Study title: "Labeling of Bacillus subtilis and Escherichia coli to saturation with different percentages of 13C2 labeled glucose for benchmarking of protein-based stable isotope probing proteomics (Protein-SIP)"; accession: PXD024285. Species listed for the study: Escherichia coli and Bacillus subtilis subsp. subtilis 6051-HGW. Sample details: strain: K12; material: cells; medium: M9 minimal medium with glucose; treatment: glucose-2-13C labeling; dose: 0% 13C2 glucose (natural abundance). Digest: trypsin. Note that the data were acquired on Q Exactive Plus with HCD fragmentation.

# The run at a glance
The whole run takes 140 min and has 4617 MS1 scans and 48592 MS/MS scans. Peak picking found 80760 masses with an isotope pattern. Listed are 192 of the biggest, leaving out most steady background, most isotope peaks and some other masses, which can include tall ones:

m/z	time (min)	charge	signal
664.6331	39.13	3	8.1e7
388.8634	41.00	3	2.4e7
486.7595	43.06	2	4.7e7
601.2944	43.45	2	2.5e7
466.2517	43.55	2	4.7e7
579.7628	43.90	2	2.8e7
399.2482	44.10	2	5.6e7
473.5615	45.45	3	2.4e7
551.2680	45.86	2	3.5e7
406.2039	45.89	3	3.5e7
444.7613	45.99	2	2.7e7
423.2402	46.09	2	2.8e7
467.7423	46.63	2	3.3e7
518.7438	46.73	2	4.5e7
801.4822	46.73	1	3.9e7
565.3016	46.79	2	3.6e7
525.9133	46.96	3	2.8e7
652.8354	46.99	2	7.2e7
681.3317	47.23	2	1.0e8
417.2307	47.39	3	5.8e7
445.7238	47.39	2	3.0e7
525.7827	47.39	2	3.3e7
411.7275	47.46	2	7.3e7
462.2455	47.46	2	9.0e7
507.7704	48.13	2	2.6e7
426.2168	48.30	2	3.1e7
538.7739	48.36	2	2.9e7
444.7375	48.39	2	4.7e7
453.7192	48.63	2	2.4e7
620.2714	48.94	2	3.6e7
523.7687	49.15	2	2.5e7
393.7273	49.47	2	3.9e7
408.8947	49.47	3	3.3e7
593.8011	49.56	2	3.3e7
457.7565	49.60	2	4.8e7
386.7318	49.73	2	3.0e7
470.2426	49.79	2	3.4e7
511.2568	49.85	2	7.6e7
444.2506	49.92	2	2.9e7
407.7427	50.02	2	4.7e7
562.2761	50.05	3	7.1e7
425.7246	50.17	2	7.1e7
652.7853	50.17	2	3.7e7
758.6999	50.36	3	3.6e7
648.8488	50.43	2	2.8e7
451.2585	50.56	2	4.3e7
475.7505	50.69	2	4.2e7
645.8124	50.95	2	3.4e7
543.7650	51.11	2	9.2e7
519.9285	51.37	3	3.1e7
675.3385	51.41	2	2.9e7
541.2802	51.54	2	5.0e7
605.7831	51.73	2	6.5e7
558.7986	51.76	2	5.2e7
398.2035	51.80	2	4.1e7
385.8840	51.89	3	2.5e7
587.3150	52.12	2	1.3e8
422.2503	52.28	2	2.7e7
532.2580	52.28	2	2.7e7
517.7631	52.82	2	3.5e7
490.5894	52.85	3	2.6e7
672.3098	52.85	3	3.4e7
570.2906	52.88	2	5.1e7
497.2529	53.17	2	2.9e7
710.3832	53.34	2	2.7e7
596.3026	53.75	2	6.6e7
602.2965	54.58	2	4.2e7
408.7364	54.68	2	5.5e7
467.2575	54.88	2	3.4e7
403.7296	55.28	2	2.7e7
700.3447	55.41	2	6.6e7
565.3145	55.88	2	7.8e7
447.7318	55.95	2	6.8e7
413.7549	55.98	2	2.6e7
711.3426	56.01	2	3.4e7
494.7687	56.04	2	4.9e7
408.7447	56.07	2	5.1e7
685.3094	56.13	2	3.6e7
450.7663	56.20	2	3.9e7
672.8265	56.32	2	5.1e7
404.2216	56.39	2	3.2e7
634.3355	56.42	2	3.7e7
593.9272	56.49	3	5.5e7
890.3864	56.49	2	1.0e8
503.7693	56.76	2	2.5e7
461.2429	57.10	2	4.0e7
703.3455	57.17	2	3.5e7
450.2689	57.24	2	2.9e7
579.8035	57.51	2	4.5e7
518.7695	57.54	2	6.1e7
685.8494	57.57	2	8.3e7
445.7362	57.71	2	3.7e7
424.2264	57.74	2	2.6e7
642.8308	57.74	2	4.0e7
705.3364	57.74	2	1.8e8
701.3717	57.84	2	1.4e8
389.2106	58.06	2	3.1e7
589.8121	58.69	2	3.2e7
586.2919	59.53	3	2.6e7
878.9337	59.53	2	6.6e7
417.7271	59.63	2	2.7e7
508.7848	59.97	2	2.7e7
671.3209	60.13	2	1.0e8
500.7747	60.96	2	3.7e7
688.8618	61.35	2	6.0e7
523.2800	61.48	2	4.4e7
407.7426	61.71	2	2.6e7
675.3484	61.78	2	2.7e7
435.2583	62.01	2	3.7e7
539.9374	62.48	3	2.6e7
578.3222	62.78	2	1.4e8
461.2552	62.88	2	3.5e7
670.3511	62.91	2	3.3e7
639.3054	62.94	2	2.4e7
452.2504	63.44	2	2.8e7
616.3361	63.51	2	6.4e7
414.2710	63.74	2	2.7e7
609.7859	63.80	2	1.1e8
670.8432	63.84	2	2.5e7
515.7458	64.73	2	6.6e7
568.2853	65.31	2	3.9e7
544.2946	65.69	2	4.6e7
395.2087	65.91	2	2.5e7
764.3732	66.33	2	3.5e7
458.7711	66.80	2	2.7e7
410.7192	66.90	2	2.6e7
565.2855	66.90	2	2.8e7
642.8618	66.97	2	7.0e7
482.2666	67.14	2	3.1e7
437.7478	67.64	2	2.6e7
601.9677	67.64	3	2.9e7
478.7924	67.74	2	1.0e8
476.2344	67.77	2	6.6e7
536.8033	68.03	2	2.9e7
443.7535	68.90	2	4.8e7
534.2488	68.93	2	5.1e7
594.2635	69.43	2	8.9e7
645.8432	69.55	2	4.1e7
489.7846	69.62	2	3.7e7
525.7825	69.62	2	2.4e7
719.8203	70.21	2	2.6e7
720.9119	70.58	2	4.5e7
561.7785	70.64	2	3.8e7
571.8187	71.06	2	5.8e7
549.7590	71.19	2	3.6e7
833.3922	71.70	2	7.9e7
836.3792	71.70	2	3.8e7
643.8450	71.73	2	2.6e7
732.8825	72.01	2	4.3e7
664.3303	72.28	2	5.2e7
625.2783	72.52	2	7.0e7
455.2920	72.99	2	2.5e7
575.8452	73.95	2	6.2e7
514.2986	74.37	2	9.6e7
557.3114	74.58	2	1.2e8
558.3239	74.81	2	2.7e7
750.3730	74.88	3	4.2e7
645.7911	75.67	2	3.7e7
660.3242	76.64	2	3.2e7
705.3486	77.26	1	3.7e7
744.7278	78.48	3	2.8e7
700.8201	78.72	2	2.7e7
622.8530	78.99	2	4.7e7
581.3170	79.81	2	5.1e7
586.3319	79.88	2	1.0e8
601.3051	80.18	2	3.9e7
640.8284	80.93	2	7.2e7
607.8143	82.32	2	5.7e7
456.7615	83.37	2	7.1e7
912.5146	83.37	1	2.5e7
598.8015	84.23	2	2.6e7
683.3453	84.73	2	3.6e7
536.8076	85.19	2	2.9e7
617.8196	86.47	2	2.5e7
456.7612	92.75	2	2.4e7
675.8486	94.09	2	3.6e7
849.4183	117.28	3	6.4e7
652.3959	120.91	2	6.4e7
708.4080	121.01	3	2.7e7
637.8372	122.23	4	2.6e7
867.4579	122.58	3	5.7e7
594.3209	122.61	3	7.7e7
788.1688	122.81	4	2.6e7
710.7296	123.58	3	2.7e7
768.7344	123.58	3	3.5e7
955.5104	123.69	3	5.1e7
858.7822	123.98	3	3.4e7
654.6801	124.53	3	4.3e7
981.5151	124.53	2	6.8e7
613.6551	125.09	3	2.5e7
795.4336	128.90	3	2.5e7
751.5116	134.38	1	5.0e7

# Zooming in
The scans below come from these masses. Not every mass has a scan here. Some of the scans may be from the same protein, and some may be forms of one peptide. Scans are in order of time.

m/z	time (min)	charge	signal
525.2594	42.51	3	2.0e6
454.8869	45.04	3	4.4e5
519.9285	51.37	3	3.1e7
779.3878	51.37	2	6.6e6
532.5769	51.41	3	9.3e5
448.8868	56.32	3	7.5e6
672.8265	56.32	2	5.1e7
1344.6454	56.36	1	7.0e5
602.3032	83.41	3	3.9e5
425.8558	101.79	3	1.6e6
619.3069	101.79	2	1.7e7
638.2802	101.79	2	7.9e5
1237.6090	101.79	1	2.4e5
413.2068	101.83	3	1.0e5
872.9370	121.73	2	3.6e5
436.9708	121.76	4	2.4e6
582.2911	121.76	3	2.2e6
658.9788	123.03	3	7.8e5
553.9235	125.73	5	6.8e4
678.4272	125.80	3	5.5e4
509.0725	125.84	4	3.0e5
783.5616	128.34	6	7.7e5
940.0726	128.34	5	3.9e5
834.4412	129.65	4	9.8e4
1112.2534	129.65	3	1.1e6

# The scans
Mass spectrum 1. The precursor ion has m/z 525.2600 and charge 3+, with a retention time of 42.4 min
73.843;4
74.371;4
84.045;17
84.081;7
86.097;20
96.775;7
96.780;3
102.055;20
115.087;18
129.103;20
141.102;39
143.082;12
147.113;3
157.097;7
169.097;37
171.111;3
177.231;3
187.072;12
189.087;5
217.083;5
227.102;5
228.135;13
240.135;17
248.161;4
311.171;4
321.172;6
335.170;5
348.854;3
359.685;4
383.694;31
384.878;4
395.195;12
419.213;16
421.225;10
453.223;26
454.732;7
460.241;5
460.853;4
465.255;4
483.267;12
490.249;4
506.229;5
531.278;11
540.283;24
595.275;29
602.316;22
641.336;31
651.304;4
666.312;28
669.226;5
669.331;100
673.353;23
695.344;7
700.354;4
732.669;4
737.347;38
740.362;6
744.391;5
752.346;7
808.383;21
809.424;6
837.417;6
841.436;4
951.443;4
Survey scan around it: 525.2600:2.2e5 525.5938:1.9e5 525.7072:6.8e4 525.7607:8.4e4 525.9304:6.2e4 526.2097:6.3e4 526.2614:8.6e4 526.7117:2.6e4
What each peak is: 84.045: Imm-E-H2O, 84.081: Imm-K-NH3, 102.055: Imm-E, 115.087: int. AA-CO, 129.103: y1-H2O, 141.102: int. AP-CO, 143.082: int. AA, 147.113: y1, 169.097: int. AP, 187.072: int. GE, 227.102: int. EP, 240.135: int. PAA, 248.161: y2, 311.171: int. PAAA, 335.170: b7^2, 383.694: b8^2, 395.195: y3, 419.213: b9^2, 421.225: y9-CH4SO^2, 453.223: y9^2, 454.732: b10^2, 460.241: y4-CH4SO, 465.255: b5-H2O, 483.267: b5, 490.249: b11^2, 506.229: y4-H2O, 531.278: y5-CH4SO, 540.283: b6, 595.275: y5, 602.316: y6-CH4SO, 641.336: a7, 666.312: y6, 669.331: b7, 673.353: y7-CH4SO, 737.347: y7, 744.391: y8-CH4SO, 808.383: y8, 809.424: a9, 837.417: b9, 841.436: y9-CH4SO
Interpretation: GRAPTGEPAAAAEM[+15.9949]TK, 0.99
Source protein: 5-methyltetrahydropteroyltriglutamate--homocysteine methyltransferase (metE, P25665)
Looks chimeric with: VGAATEVEM[+15.9949]K, 2+, precursor 525.76. Ions: 157.097: b2, 228.135: b3, 651.304: y5, 752.346: y6, 951.443: y9

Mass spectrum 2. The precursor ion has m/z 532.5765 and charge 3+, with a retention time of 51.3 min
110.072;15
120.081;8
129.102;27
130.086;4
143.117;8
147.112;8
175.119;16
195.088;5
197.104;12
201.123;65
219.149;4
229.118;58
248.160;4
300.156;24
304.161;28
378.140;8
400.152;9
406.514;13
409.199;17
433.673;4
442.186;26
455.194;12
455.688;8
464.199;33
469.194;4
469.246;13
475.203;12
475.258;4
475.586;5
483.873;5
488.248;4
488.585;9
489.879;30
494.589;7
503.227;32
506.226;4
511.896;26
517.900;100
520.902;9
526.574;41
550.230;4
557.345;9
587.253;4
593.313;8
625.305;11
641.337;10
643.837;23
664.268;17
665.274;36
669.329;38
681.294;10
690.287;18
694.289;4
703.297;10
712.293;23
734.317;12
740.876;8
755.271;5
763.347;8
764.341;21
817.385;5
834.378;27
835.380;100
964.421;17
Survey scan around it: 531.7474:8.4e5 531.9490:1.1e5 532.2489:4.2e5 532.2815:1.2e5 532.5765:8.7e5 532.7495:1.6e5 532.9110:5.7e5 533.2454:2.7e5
What each peak is: 129.102: y1-H2O, 130.086: y1-NH3, 147.112: y1, 197.104: b2-NH3, 248.160: y2, 455.194: y9-H2O^2, 455.688: y9-NH3^2, 464.199: y9^2, 526.574: parent-H2O^3, 641.337: a7, 669.329: b7
Interpretation: GRAPTGEPAAAAEMTK + a calcium ion in place of two protons (+37.947 Da) (site open), 0.30
Source protein: 5-methyltetrahydropteroyltriglutamate--homocysteine methyltransferase (metE, P25665), if the peptide is right

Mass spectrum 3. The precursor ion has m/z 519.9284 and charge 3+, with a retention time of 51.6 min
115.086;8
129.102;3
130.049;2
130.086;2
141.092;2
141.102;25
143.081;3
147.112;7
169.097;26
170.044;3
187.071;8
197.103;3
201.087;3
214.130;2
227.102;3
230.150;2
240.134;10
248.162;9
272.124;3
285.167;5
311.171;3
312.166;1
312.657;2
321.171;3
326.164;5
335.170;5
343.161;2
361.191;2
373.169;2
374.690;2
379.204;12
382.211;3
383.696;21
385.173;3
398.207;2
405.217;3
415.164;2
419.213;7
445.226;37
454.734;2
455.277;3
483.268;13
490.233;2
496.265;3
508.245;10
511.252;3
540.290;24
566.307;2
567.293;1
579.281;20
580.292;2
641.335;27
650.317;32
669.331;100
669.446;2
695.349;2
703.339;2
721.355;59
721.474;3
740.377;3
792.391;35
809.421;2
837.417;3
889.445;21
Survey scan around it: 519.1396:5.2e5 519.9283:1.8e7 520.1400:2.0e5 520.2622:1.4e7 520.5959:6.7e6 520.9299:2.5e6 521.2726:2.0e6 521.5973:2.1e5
Relative to scan 1, this peptide measures about 15.99 Da lighter. The peaks in common include that scan's b7, b7^2, b8^2, b9, b9^2, b10^2, y1 and y2. Moved by the same mass: scan 1's y3 to 379.204, y5 to 579.281, y6 to 650.317, y7 to 721.355, y8 to 792.391.
What each peak is: 115.086: int. AA-CO, 129.102: y1-H2O, 130.086: y1-NH3, 141.102: int. AP-CO, 143.081: int. AA, 147.112: y1, 169.097: int. AP, 187.071: int. GE, 197.103: b2-NH3, 201.087: int. AE, 214.130: b2, 227.102: int. EP, 230.150: y2-H2O, 240.134: int. PAA, 248.162: y2, 272.124: int. AAE, 285.167: b3, 311.171: int. PAAA, 326.164: b7-H2O^2, 335.170: b7^2, 343.161: int. AAAE, 361.191: y3-H2O, 374.690: b8-H2O^2, 379.204: y3, 382.211: int. PAAAA, 383.696: b8^2, 385.173: int. PTGE, 419.213: b9^2, 445.226: y9^2, 454.734: b10^2, 483.268: b5, 490.233: y4-H2O, 508.245: y4, 511.252: int. PAAAAE, 540.290: b6, 579.281: y5, 641.335: a7, 650.317: y6, 669.331: b7, 703.339: y7-H2O, 721.355: y7, 792.391: y8, 837.417: b9, 889.445: y9
Interpretation: GRAPTGEPAAAAEMTK, 0.99
Source protein: 5-methyltetrahydropteroyltriglutamate--homocysteine methyltransferase (metE, P25665)

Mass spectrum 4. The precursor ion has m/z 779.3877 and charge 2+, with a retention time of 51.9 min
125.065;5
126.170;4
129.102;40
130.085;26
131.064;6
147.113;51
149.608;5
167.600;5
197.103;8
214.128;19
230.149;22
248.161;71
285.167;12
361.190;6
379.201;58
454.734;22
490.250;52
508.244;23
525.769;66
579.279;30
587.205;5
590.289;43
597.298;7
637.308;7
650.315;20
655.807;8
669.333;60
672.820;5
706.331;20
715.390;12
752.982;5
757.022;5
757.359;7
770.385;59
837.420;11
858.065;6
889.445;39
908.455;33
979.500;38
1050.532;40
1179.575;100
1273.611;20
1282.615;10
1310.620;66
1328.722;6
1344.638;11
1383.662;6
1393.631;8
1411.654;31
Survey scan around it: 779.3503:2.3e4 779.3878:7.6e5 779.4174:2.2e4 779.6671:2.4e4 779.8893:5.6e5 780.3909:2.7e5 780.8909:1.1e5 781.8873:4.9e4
Same neutral mass as scan 3, at another charge and at about the same time. Recurring here: scan 3's b10^2, y1, y2, y3, y4, y5, y6 and y9.
What each peak is: 129.102: y1-H2O, 130.085: y1-NH3, 147.113: y1, 197.103: b2-NH3, 214.128: b2, 230.149: y2-H2O, 248.161: y2, 285.167: b3, 361.190: y3-H2O, 379.201: y3, 454.734: b10^2, 490.250: b11^2, 508.244: y4, 525.769: b12^2, 579.279: y5, 590.289: b13^2, 637.308: y13^2, 650.315: y6, 655.807: b14^2, 669.333: b7, 672.820: y14^2, 706.331: b15^2, 770.385: parent-H2O^2, 837.420: b9, 889.445: y9, 908.455: b10, 979.500: b11, 1050.532: b12, 1179.575: b13, 1273.611: y13, 1282.615: a14, 1310.620: b14, 1344.638: y14, 1383.662: a15, 1411.654: b15
Interpretation: GRAPTGEPAAAAEMTK, 0.99
Source protein: 5-methyltetrahydropteroyltriglutamate--homocysteine methyltransferase (metE, P25665)

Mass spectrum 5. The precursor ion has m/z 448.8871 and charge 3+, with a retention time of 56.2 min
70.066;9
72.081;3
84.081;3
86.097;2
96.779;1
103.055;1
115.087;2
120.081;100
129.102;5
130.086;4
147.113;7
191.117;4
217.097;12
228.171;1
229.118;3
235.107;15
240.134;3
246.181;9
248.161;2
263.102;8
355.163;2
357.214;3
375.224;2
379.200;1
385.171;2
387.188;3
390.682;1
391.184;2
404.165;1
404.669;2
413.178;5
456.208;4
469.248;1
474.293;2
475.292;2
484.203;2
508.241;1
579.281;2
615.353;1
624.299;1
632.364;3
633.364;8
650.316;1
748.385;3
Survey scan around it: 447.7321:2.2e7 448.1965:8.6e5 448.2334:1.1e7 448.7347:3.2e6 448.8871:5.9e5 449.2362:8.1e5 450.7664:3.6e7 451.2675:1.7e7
Relative to scan 4, the neutral mass is about 213.12 Da lighter. Shared peaks include scan 4's y1, y2, y3, y4, y5 and y6. Moved by the same mass: that scan's b7 to 456.208 (b5 here), b9 to 624.299 (b7 here).
What each peak is: 70.066: Imm-P, 84.081: Imm-K-NH3, 129.102: y1-H2O, 130.086: y1-NH3, 147.113: y1, 248.161: y2, 379.200: y3, 456.208: b5, 508.241: y4, 579.281: y5, 624.299: b7, 650.316: y6
Interpretation: APTGEPAAAAEMTK, 0.90
Source protein: 5-methyltetrahydropteroyltriglutamate--homocysteine methyltransferase (metE, P25665)

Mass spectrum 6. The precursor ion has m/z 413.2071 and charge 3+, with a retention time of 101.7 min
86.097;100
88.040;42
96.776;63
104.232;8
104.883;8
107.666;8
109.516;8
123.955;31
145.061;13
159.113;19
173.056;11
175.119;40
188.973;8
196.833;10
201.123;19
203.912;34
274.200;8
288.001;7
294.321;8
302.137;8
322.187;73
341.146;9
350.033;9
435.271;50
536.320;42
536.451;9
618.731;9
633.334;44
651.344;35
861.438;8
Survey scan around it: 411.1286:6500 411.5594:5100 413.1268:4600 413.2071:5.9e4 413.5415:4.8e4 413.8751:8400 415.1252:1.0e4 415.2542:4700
What each peak is: 86.097: Imm-L/I, 88.040: a1, 145.061: a2, 173.056: b2, 175.119: y1, 302.137: int. SVD, 322.187: y2, 341.146: b4-H2O, 435.271: y3, 536.320: y4, 633.334: y5-H2O, 651.344: y5
Interpretation: DGSVDIDTLFR, 0.99
Source protein: 5-methyltetrahydropteroyltriglutamate--homocysteine methyltransferase (metE, P25665)

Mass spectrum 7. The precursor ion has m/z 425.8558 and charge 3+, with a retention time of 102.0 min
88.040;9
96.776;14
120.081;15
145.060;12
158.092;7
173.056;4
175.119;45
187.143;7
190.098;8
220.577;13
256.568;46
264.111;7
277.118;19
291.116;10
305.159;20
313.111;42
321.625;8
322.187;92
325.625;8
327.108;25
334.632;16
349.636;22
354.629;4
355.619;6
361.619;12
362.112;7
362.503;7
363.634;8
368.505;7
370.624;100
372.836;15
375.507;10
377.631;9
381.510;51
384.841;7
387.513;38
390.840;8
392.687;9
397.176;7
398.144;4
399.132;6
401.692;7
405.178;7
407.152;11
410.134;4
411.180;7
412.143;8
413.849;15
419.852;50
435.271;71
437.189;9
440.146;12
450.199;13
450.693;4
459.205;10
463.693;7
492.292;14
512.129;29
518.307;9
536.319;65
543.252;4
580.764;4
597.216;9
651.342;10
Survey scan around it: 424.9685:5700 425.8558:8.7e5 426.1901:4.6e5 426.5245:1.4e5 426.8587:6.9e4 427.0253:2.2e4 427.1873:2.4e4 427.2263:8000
Against scan 6, the neutral mass is about 37.95 Da heavier. The peaks in common include scan 6's b2, y1, y2, y3, y4 and y5.
What each peak is: 88.040: a1, 120.081: Imm-F, 145.060: a2, 158.092: y1-NH3, 173.056: b2, 175.119: y1, 305.159: y2-NH3, 322.187: y2, 368.505: y9^3, 387.513: y10^3, 419.852: parent-H2O^3, 435.271: y3, 450.199: y7-H2O^2, 450.693: y7-NH3^2, 459.205: y7^2, 512.129: b5, 518.307: y4-H2O, 536.319: y4, 543.252: y9-H2O^2, 580.764: y10^2, 651.342: y5
Interpretation: DGSVDIDTLFR with a calcium ion in place of two protons (+37.947 Da) (unlocalised), 0.90
Source protein: 5-methyltetrahydropteroyltriglutamate--homocysteine methyltransferase (metE, P25665)

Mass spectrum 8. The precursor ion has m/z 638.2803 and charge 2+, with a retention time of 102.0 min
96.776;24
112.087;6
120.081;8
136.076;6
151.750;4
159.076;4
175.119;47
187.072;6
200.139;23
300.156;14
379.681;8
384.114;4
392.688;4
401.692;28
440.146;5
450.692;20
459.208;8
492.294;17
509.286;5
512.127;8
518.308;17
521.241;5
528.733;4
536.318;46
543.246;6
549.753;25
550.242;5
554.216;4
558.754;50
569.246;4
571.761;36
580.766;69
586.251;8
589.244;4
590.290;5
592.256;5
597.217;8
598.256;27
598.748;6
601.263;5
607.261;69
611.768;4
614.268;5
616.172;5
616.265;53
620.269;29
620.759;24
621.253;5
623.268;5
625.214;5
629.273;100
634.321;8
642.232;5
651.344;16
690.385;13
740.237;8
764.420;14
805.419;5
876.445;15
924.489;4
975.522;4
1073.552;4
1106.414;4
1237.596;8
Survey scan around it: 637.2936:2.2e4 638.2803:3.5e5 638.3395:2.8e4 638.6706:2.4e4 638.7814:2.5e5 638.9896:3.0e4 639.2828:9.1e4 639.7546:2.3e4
What each peak is: none made
Interpretation: unidentified

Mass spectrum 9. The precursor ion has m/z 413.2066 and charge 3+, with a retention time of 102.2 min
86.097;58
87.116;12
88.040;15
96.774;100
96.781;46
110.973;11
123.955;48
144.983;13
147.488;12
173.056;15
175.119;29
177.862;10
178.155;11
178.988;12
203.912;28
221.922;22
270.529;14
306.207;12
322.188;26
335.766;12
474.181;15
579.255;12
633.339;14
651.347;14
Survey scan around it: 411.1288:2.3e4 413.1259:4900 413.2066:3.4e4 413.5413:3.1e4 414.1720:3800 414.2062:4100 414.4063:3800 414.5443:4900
Same precursor as scan 6 and at about the same time. Shared peaks include scan 6's b2, y1, y2 and y5.
What each peak is: 86.097: Imm-L/I, 88.040: a1, 173.056: b2, 175.119: y1, 322.188: y2, 474.181: b5, 633.339: y5-H2O, 651.347: y5
Interpretation: DGSVDIDTLFR, 0.99
Source protein: 5-methyltetrahydropteroyltriglutamate--homocysteine methyltransferase (metE, P25665)

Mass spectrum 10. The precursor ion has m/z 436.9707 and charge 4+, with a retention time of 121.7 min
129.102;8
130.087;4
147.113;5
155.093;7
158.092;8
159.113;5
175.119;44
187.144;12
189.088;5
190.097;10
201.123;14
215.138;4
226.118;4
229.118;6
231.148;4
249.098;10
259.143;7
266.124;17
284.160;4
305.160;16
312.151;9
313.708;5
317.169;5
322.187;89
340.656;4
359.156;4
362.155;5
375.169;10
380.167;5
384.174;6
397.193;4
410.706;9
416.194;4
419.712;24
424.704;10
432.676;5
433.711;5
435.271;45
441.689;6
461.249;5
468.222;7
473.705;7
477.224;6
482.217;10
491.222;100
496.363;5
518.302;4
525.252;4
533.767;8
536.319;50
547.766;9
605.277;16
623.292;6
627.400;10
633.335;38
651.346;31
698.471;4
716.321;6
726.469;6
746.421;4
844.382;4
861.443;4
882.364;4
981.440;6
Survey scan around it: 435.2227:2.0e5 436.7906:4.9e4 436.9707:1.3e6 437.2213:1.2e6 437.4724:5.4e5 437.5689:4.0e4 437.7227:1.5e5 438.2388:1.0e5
Compared with scan 6, the neutral mass is about 507.25 Da heavier. Shared peaks include scan 6's y1, y2, y3, y4 and y5.
What each peak is: 158.092: y1-NH3, 175.119: y1, 187.144: int. TL-CO, 201.123: int. DI-CO, 215.138: int. TL, 229.118: int. DI, 249.098: b2-NH3, 266.124: b2, 305.160: y2-NH3, 312.151: b5^2, 317.169: y5-H2O^2, 322.187: y2, 340.656: b6^2, 359.156: int. DGSV, 362.155: b3-H2O, 375.169: b7-H2O^2, 380.167: b3, 384.174: b7^2, 424.704: b8-H2O^2, 433.711: b8^2, 435.271: y3, 482.217: b9-H2O^2, 491.222: b9^2, 536.319: y4, 547.766: b10^2, 605.277: b11^2, 623.292: b5, 633.335: y5-H2O, 651.346: y5, 746.421: y6-H2O, 861.443: y7-H2O, 981.440: b9
Interpretation: HQNKDGSVDIDTLFR, 0.99
Source protein: 5-methyltetrahydropteroyltriglutamate--homocysteine methyltransferase (metE, P25665)

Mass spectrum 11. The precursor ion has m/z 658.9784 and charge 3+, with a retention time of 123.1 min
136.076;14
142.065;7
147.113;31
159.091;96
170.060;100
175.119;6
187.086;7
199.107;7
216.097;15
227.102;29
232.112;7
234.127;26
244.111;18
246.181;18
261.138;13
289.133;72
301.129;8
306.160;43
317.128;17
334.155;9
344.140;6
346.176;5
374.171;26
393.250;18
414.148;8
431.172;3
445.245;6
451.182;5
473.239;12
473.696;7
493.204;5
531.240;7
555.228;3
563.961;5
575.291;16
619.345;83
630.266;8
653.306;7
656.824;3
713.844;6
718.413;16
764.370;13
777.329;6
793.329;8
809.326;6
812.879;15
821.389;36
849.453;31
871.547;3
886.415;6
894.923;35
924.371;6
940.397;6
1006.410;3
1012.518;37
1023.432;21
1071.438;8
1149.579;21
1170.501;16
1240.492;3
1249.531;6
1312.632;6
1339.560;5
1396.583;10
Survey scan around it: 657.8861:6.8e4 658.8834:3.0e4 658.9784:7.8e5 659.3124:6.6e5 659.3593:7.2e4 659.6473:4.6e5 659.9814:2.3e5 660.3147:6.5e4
What each peak is: 136.076: Imm-Y, 147.113: y1, 159.091: Imm-W, 199.107: int. PE-CO, 216.097: int. NT, 227.102: int. PE, 246.181: y2, 301.129: int. YH, 306.160: a2, 334.155: b2, 374.171: int. PEF, 393.250: y3, 431.172: b3-NH3, 473.239: int. VPEF, 473.696: b7-NH3^2, 493.204: int. NTNY, 531.240: b4-H2O, 555.228: b8-NH3^2, 575.291: y9^2, 619.345: y5, 653.306: parent-NH3^3, 656.824: y10^2, 713.844: y11^2, 718.413: y6, 764.370: y12^2, 809.326: b6-NH3, 812.879: y13-NH3^2, 821.389: y13^2, 849.453: y7, 886.415: y14-NH3^2, 894.923: y14^2, 1012.518: y8, 1149.579: y9, 1240.492: b9-NH3, 1312.632: y10, 1339.560: b10-NH3
Interpretation: WFNTNYHYMVPEFVK, 0.99
Source protein: 5-methyltetrahydropteroyltriglutamate--homocysteine methyltransferase (metE, P25665)

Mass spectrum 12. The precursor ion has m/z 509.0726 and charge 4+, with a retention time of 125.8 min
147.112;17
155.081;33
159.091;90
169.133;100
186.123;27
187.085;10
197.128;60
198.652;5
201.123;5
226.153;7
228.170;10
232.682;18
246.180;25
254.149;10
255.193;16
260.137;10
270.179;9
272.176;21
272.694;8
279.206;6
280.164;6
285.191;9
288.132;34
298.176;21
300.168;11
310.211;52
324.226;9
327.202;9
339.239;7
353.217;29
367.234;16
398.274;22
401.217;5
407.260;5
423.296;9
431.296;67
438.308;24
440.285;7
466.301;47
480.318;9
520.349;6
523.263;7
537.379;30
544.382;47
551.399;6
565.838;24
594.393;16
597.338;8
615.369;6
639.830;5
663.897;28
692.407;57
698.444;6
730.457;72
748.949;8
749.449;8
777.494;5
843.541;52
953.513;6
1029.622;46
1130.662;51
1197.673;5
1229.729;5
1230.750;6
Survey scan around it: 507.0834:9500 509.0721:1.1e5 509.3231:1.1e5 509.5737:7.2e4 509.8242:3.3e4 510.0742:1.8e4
What each peak is: 147.112: y1, 155.081: int. GP, 159.091: Imm-W, 169.133: int. PV-CO, 186.123: int. GK, 197.128: int. PV, 201.123: int. VT, 226.153: int. KP, 228.170: b2, 246.180: y2, 254.149: int. GPV, 260.137: int. TW-CO, 272.176: int. WL-CO, 272.694: y5^2, 280.164: int. PVT-H2O, 285.191: int. GKV, 288.132: int. TW, 298.176: int. PVT, 300.168: int. WL, 310.211: int. PVL, 367.234: int. LGPV, 398.274: int. LGKV, 401.217: int. TWL, 407.260: b4-NH3, 423.296: int. PVLL, 431.296: y4, 438.308: int. KPVL, 480.318: int. PVLLG, 520.349: b5-NH3, 537.379: b5, 544.382: y5, 565.838: y9^2, 597.338: int. PVTWL, 615.369: y10^2, 663.897: y11^2, 692.407: y12^2, 730.457: y6, 748.949: y13^2, 749.449: y13^2 iso1, 843.541: y7, 1029.622: y8, 1130.662: y9, 1229.729: y10
Interpretation: VKPVLLGPVTWLWLGKVK, 0.99
Source protein: 5-methyltetrahydropteroyltriglutamate--homocysteine methyltransferase (metE, P25665)

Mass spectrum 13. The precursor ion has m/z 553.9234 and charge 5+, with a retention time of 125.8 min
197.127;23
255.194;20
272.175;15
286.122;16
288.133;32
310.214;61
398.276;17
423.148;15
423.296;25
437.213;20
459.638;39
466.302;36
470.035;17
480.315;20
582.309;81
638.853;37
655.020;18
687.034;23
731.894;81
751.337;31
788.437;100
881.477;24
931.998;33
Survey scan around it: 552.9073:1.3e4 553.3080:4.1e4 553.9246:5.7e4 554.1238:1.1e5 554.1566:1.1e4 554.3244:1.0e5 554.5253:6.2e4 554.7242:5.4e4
What each peak is: 197.127: int. PV, 288.133: int. TW, 310.214: int. PVL, 398.276: int. LGKV, 423.296: int. PVLL, 437.213: y3, 480.315: int. PVLLG, 582.309: y10^2, 638.853: y11^2, 687.034: y17^3, 731.894: y12^2, 751.337: y6, 788.437: y13^2, 881.477: y14^2, 931.998: y15^2
Interpretation: VKPVLLGPVTWLWLGKVKGEQFDR, 0.90
Source protein: 5-methyltetrahydropteroyltriglutamate--homocysteine methyltransferase (metE, P25665)

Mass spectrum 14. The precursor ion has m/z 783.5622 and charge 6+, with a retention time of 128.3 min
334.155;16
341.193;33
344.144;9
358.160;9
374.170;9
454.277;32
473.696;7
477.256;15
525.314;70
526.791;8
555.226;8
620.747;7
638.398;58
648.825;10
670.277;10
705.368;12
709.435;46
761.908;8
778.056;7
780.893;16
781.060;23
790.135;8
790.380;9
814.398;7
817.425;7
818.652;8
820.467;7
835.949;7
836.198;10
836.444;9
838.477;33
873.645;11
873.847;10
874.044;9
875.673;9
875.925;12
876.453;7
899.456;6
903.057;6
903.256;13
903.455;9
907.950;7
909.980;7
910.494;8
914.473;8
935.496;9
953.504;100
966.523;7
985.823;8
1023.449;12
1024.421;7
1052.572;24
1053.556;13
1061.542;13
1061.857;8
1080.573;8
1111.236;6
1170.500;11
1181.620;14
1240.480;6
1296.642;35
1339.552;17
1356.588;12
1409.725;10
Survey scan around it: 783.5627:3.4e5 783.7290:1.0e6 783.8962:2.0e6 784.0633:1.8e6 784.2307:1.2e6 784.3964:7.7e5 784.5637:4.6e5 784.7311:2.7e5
What each peak is: 334.155: b2, 341.193: y3, 344.144: int. DEV, 358.160: int. LDE, 374.170: int. PEF, 454.277: y4, 473.696: b7-NH3^2, 477.256: y9^2, 525.314: y5, 526.791: y10^2, 555.226: b8-NH3^2, 620.747: b9-NH3^2, 638.398: y6, 648.825: y12^2, 670.277: b10-NH3^2, 705.368: y13^2, 709.435: y7, 761.908: y14^2, 817.425: y15-NH3^2, 820.467: y8-H2O, 838.477: y8, 935.496: y9-H2O, 953.504: y9, 1052.572: y10, 1181.620: y11, 1240.480: b9-NH3, 1296.642: y12, 1339.552: b10-NH3, 1356.588: b10, 1409.725: y13
Interpretation: WFNTNYHYMVPEFVKGQQFKLTWTQLLDEVDEALALGHK, 0.90
Source protein: 5-methyltetrahydropteroyltriglutamate--homocysteine methyltransferase (metE, P25665)

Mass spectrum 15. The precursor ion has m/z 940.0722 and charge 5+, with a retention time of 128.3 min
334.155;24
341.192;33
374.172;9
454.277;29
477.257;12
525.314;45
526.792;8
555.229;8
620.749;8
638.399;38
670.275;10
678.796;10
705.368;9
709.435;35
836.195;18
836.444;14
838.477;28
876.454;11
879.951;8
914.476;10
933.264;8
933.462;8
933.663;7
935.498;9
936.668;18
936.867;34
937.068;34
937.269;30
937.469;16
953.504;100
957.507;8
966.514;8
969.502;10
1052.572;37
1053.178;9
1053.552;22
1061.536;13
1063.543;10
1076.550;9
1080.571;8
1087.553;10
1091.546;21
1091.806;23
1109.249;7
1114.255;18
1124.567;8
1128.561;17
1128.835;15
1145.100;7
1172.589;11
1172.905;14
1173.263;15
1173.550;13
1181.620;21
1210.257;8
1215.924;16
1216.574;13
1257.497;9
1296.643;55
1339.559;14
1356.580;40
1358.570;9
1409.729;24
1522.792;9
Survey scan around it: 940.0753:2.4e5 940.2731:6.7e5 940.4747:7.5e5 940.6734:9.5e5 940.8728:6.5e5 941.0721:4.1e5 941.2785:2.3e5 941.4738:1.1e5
Same neutral mass as scan 14, in a different charge state and at about the same time. The peaks in common include scan 14's y9, y9^2, y10, y10^2, y11, y12, y13 and y13^2.
What each peak is: 334.155: b2, 341.192: y3, 374.172: int. PEF, 454.277: y4, 477.257: y9^2, 525.314: y5, 526.792: y10^2, 555.229: b8-NH3^2, 620.749: b9-NH3^2, 638.399: y6, 670.275: b10-NH3^2, 678.796: b10^2, 705.368: y13^2, 709.435: y7, 838.477: y8, 876.454: y16^2, 935.498: y9-H2O, 936.668: parent-NH3^5, 936.867: parent-NH3^5 iso1, 937.068: parent-NH3^5 iso2, 937.269: parent-NH3^5 iso3, 953.504: y9, 969.502: y17^2, 1052.572: y10, 1114.255: y29^3, 1172.589: b28^3, 1181.620: y11, 1296.643: y12, 1339.559: b10-NH3, 1356.580: b10, 1409.729: y13
Interpretation: WFNTNYHYMVPEFVKGQQFKLTWTQLLDEVDEALALGHK, 0.90
Source protein: 5-methyltetrahydropteroyltriglutamate--homocysteine methyltransferase (metE, P25665)

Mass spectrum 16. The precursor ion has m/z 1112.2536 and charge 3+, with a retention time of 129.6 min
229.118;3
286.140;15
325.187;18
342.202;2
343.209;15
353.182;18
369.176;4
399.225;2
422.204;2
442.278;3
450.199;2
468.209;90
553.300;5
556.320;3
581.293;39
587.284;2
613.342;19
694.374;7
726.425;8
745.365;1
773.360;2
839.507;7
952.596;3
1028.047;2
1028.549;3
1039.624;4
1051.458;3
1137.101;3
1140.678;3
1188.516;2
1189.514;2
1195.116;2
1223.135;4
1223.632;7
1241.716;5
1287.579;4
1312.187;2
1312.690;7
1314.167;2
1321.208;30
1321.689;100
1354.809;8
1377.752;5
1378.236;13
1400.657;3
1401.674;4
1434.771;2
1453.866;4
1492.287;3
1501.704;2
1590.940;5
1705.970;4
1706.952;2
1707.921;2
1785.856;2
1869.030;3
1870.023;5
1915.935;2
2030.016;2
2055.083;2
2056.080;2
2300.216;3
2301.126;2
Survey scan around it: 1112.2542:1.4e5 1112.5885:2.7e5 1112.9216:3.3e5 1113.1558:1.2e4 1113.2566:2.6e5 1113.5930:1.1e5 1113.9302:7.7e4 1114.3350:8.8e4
What each peak is: 229.118: int. ID, 286.140: int. GID, 325.187: a4, 342.202: int. IDL, 343.209: y3, 353.182: b4, 369.176: int. PVGD, 399.225: int. GIDL, 442.278: y4, 450.199: b5-H2O, 468.209: b5, 553.300: a6, 556.320: y5, 581.293: b6, 587.284: int. PVGDFA, 613.342: y6, 694.374: b7, 726.425: y7, 839.507: y8, 952.596: y9, 1028.047: y18^2, 1028.549: y18^2 iso1, 1039.624: y10, 1137.101: y20^2, 1140.678: y11, 1223.135: y22^2, 1223.632: y22^2 iso1, 1241.716: y12, 1312.187: y24-H2O^2, 1312.690: y24-NH3^2, 1321.208: y24^2, 1354.809: y13, 1377.752: y25^2, 1453.866: y14, 1590.940: y15, 1705.970: y16, 1869.030: y17, 1870.023: y17 iso1, 2055.083: y18, 2056.080: y18 iso1
Interpretation: [-17.0265]-QAGIDLLPVGDFAWYDHVLTTSLLLGNVPAR, 0.99
Source protein: 5-methyltetrahydropteroyltriglutamate--homocysteine methyltransferase (metE, P25665)

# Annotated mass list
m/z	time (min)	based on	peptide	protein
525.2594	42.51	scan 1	GRAPTGEPAAAAEM[+15.9949]TK	metE
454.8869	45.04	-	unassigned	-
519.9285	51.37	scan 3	GRAPTGEPAAAAEMTK	metE
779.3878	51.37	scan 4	GRAPTGEPAAAAEMTK	metE
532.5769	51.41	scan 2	GRAPTGEPAAAAEMTK and a calcium ion in place of two protons (+37.947 Da), position not fixed by the fragments (only a guess)	metE, if the peptide is right
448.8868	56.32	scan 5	APTGEPAAAAEMTK	metE
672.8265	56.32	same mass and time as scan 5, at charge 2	APTGEPAAAAEMTK	metE
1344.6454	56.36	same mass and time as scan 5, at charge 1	APTGEPAAAAEMTK	metE
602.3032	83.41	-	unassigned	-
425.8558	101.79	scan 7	DGSVDIDTLFR, carrying a calcium ion in place of two protons (+37.947 Da) at an undetermined site	metE
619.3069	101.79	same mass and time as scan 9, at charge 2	DGSVDIDTLFR	metE
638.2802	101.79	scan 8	unassigned	-
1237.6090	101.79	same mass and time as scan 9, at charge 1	DGSVDIDTLFR	metE
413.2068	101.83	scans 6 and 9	DGSVDIDTLFR	metE
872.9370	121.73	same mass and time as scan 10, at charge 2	HQNKDGSVDIDTLFR	metE
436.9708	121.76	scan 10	HQNKDGSVDIDTLFR	metE
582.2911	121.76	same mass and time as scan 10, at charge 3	HQNKDGSVDIDTLFR	metE
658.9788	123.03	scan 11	WFNTNYHYMVPEFVK	metE
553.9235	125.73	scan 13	VKPVLLGPVTWLWLGKVKGEQFDR	metE
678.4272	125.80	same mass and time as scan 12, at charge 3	VKPVLLGPVTWLWLGKVK	metE
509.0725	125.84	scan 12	VKPVLLGPVTWLWLGKVK	metE
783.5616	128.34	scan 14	WFNTNYHYMVPEFVKGQQFKLTWTQLLDEVDEALALGHK	metE
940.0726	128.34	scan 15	WFNTNYHYMVPEFVKGQQFKLTWTQLLDEVDEALALGHK	metE
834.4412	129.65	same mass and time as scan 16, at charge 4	[-17.0265]-QAGIDLLPVGDFAWYDHVLTTSLLLGNVPAR	metE
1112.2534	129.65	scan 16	[-17.0265]-QAGIDLLPVGDFAWYDHVLTTSLLLGNVPAR	metE

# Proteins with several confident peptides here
- Scans 1, 3, 4, 5, 6, 7, 9, 10, 11, 12, 13, 14, 15 and 16: 9 peptides of 5-methyltetrahydropteroyltriglutamate--homocysteine methyltransferase (metE, P25665). These scans cover residues 53-98 and 102-180 of its 753 residues. Scan 2 may belong here too.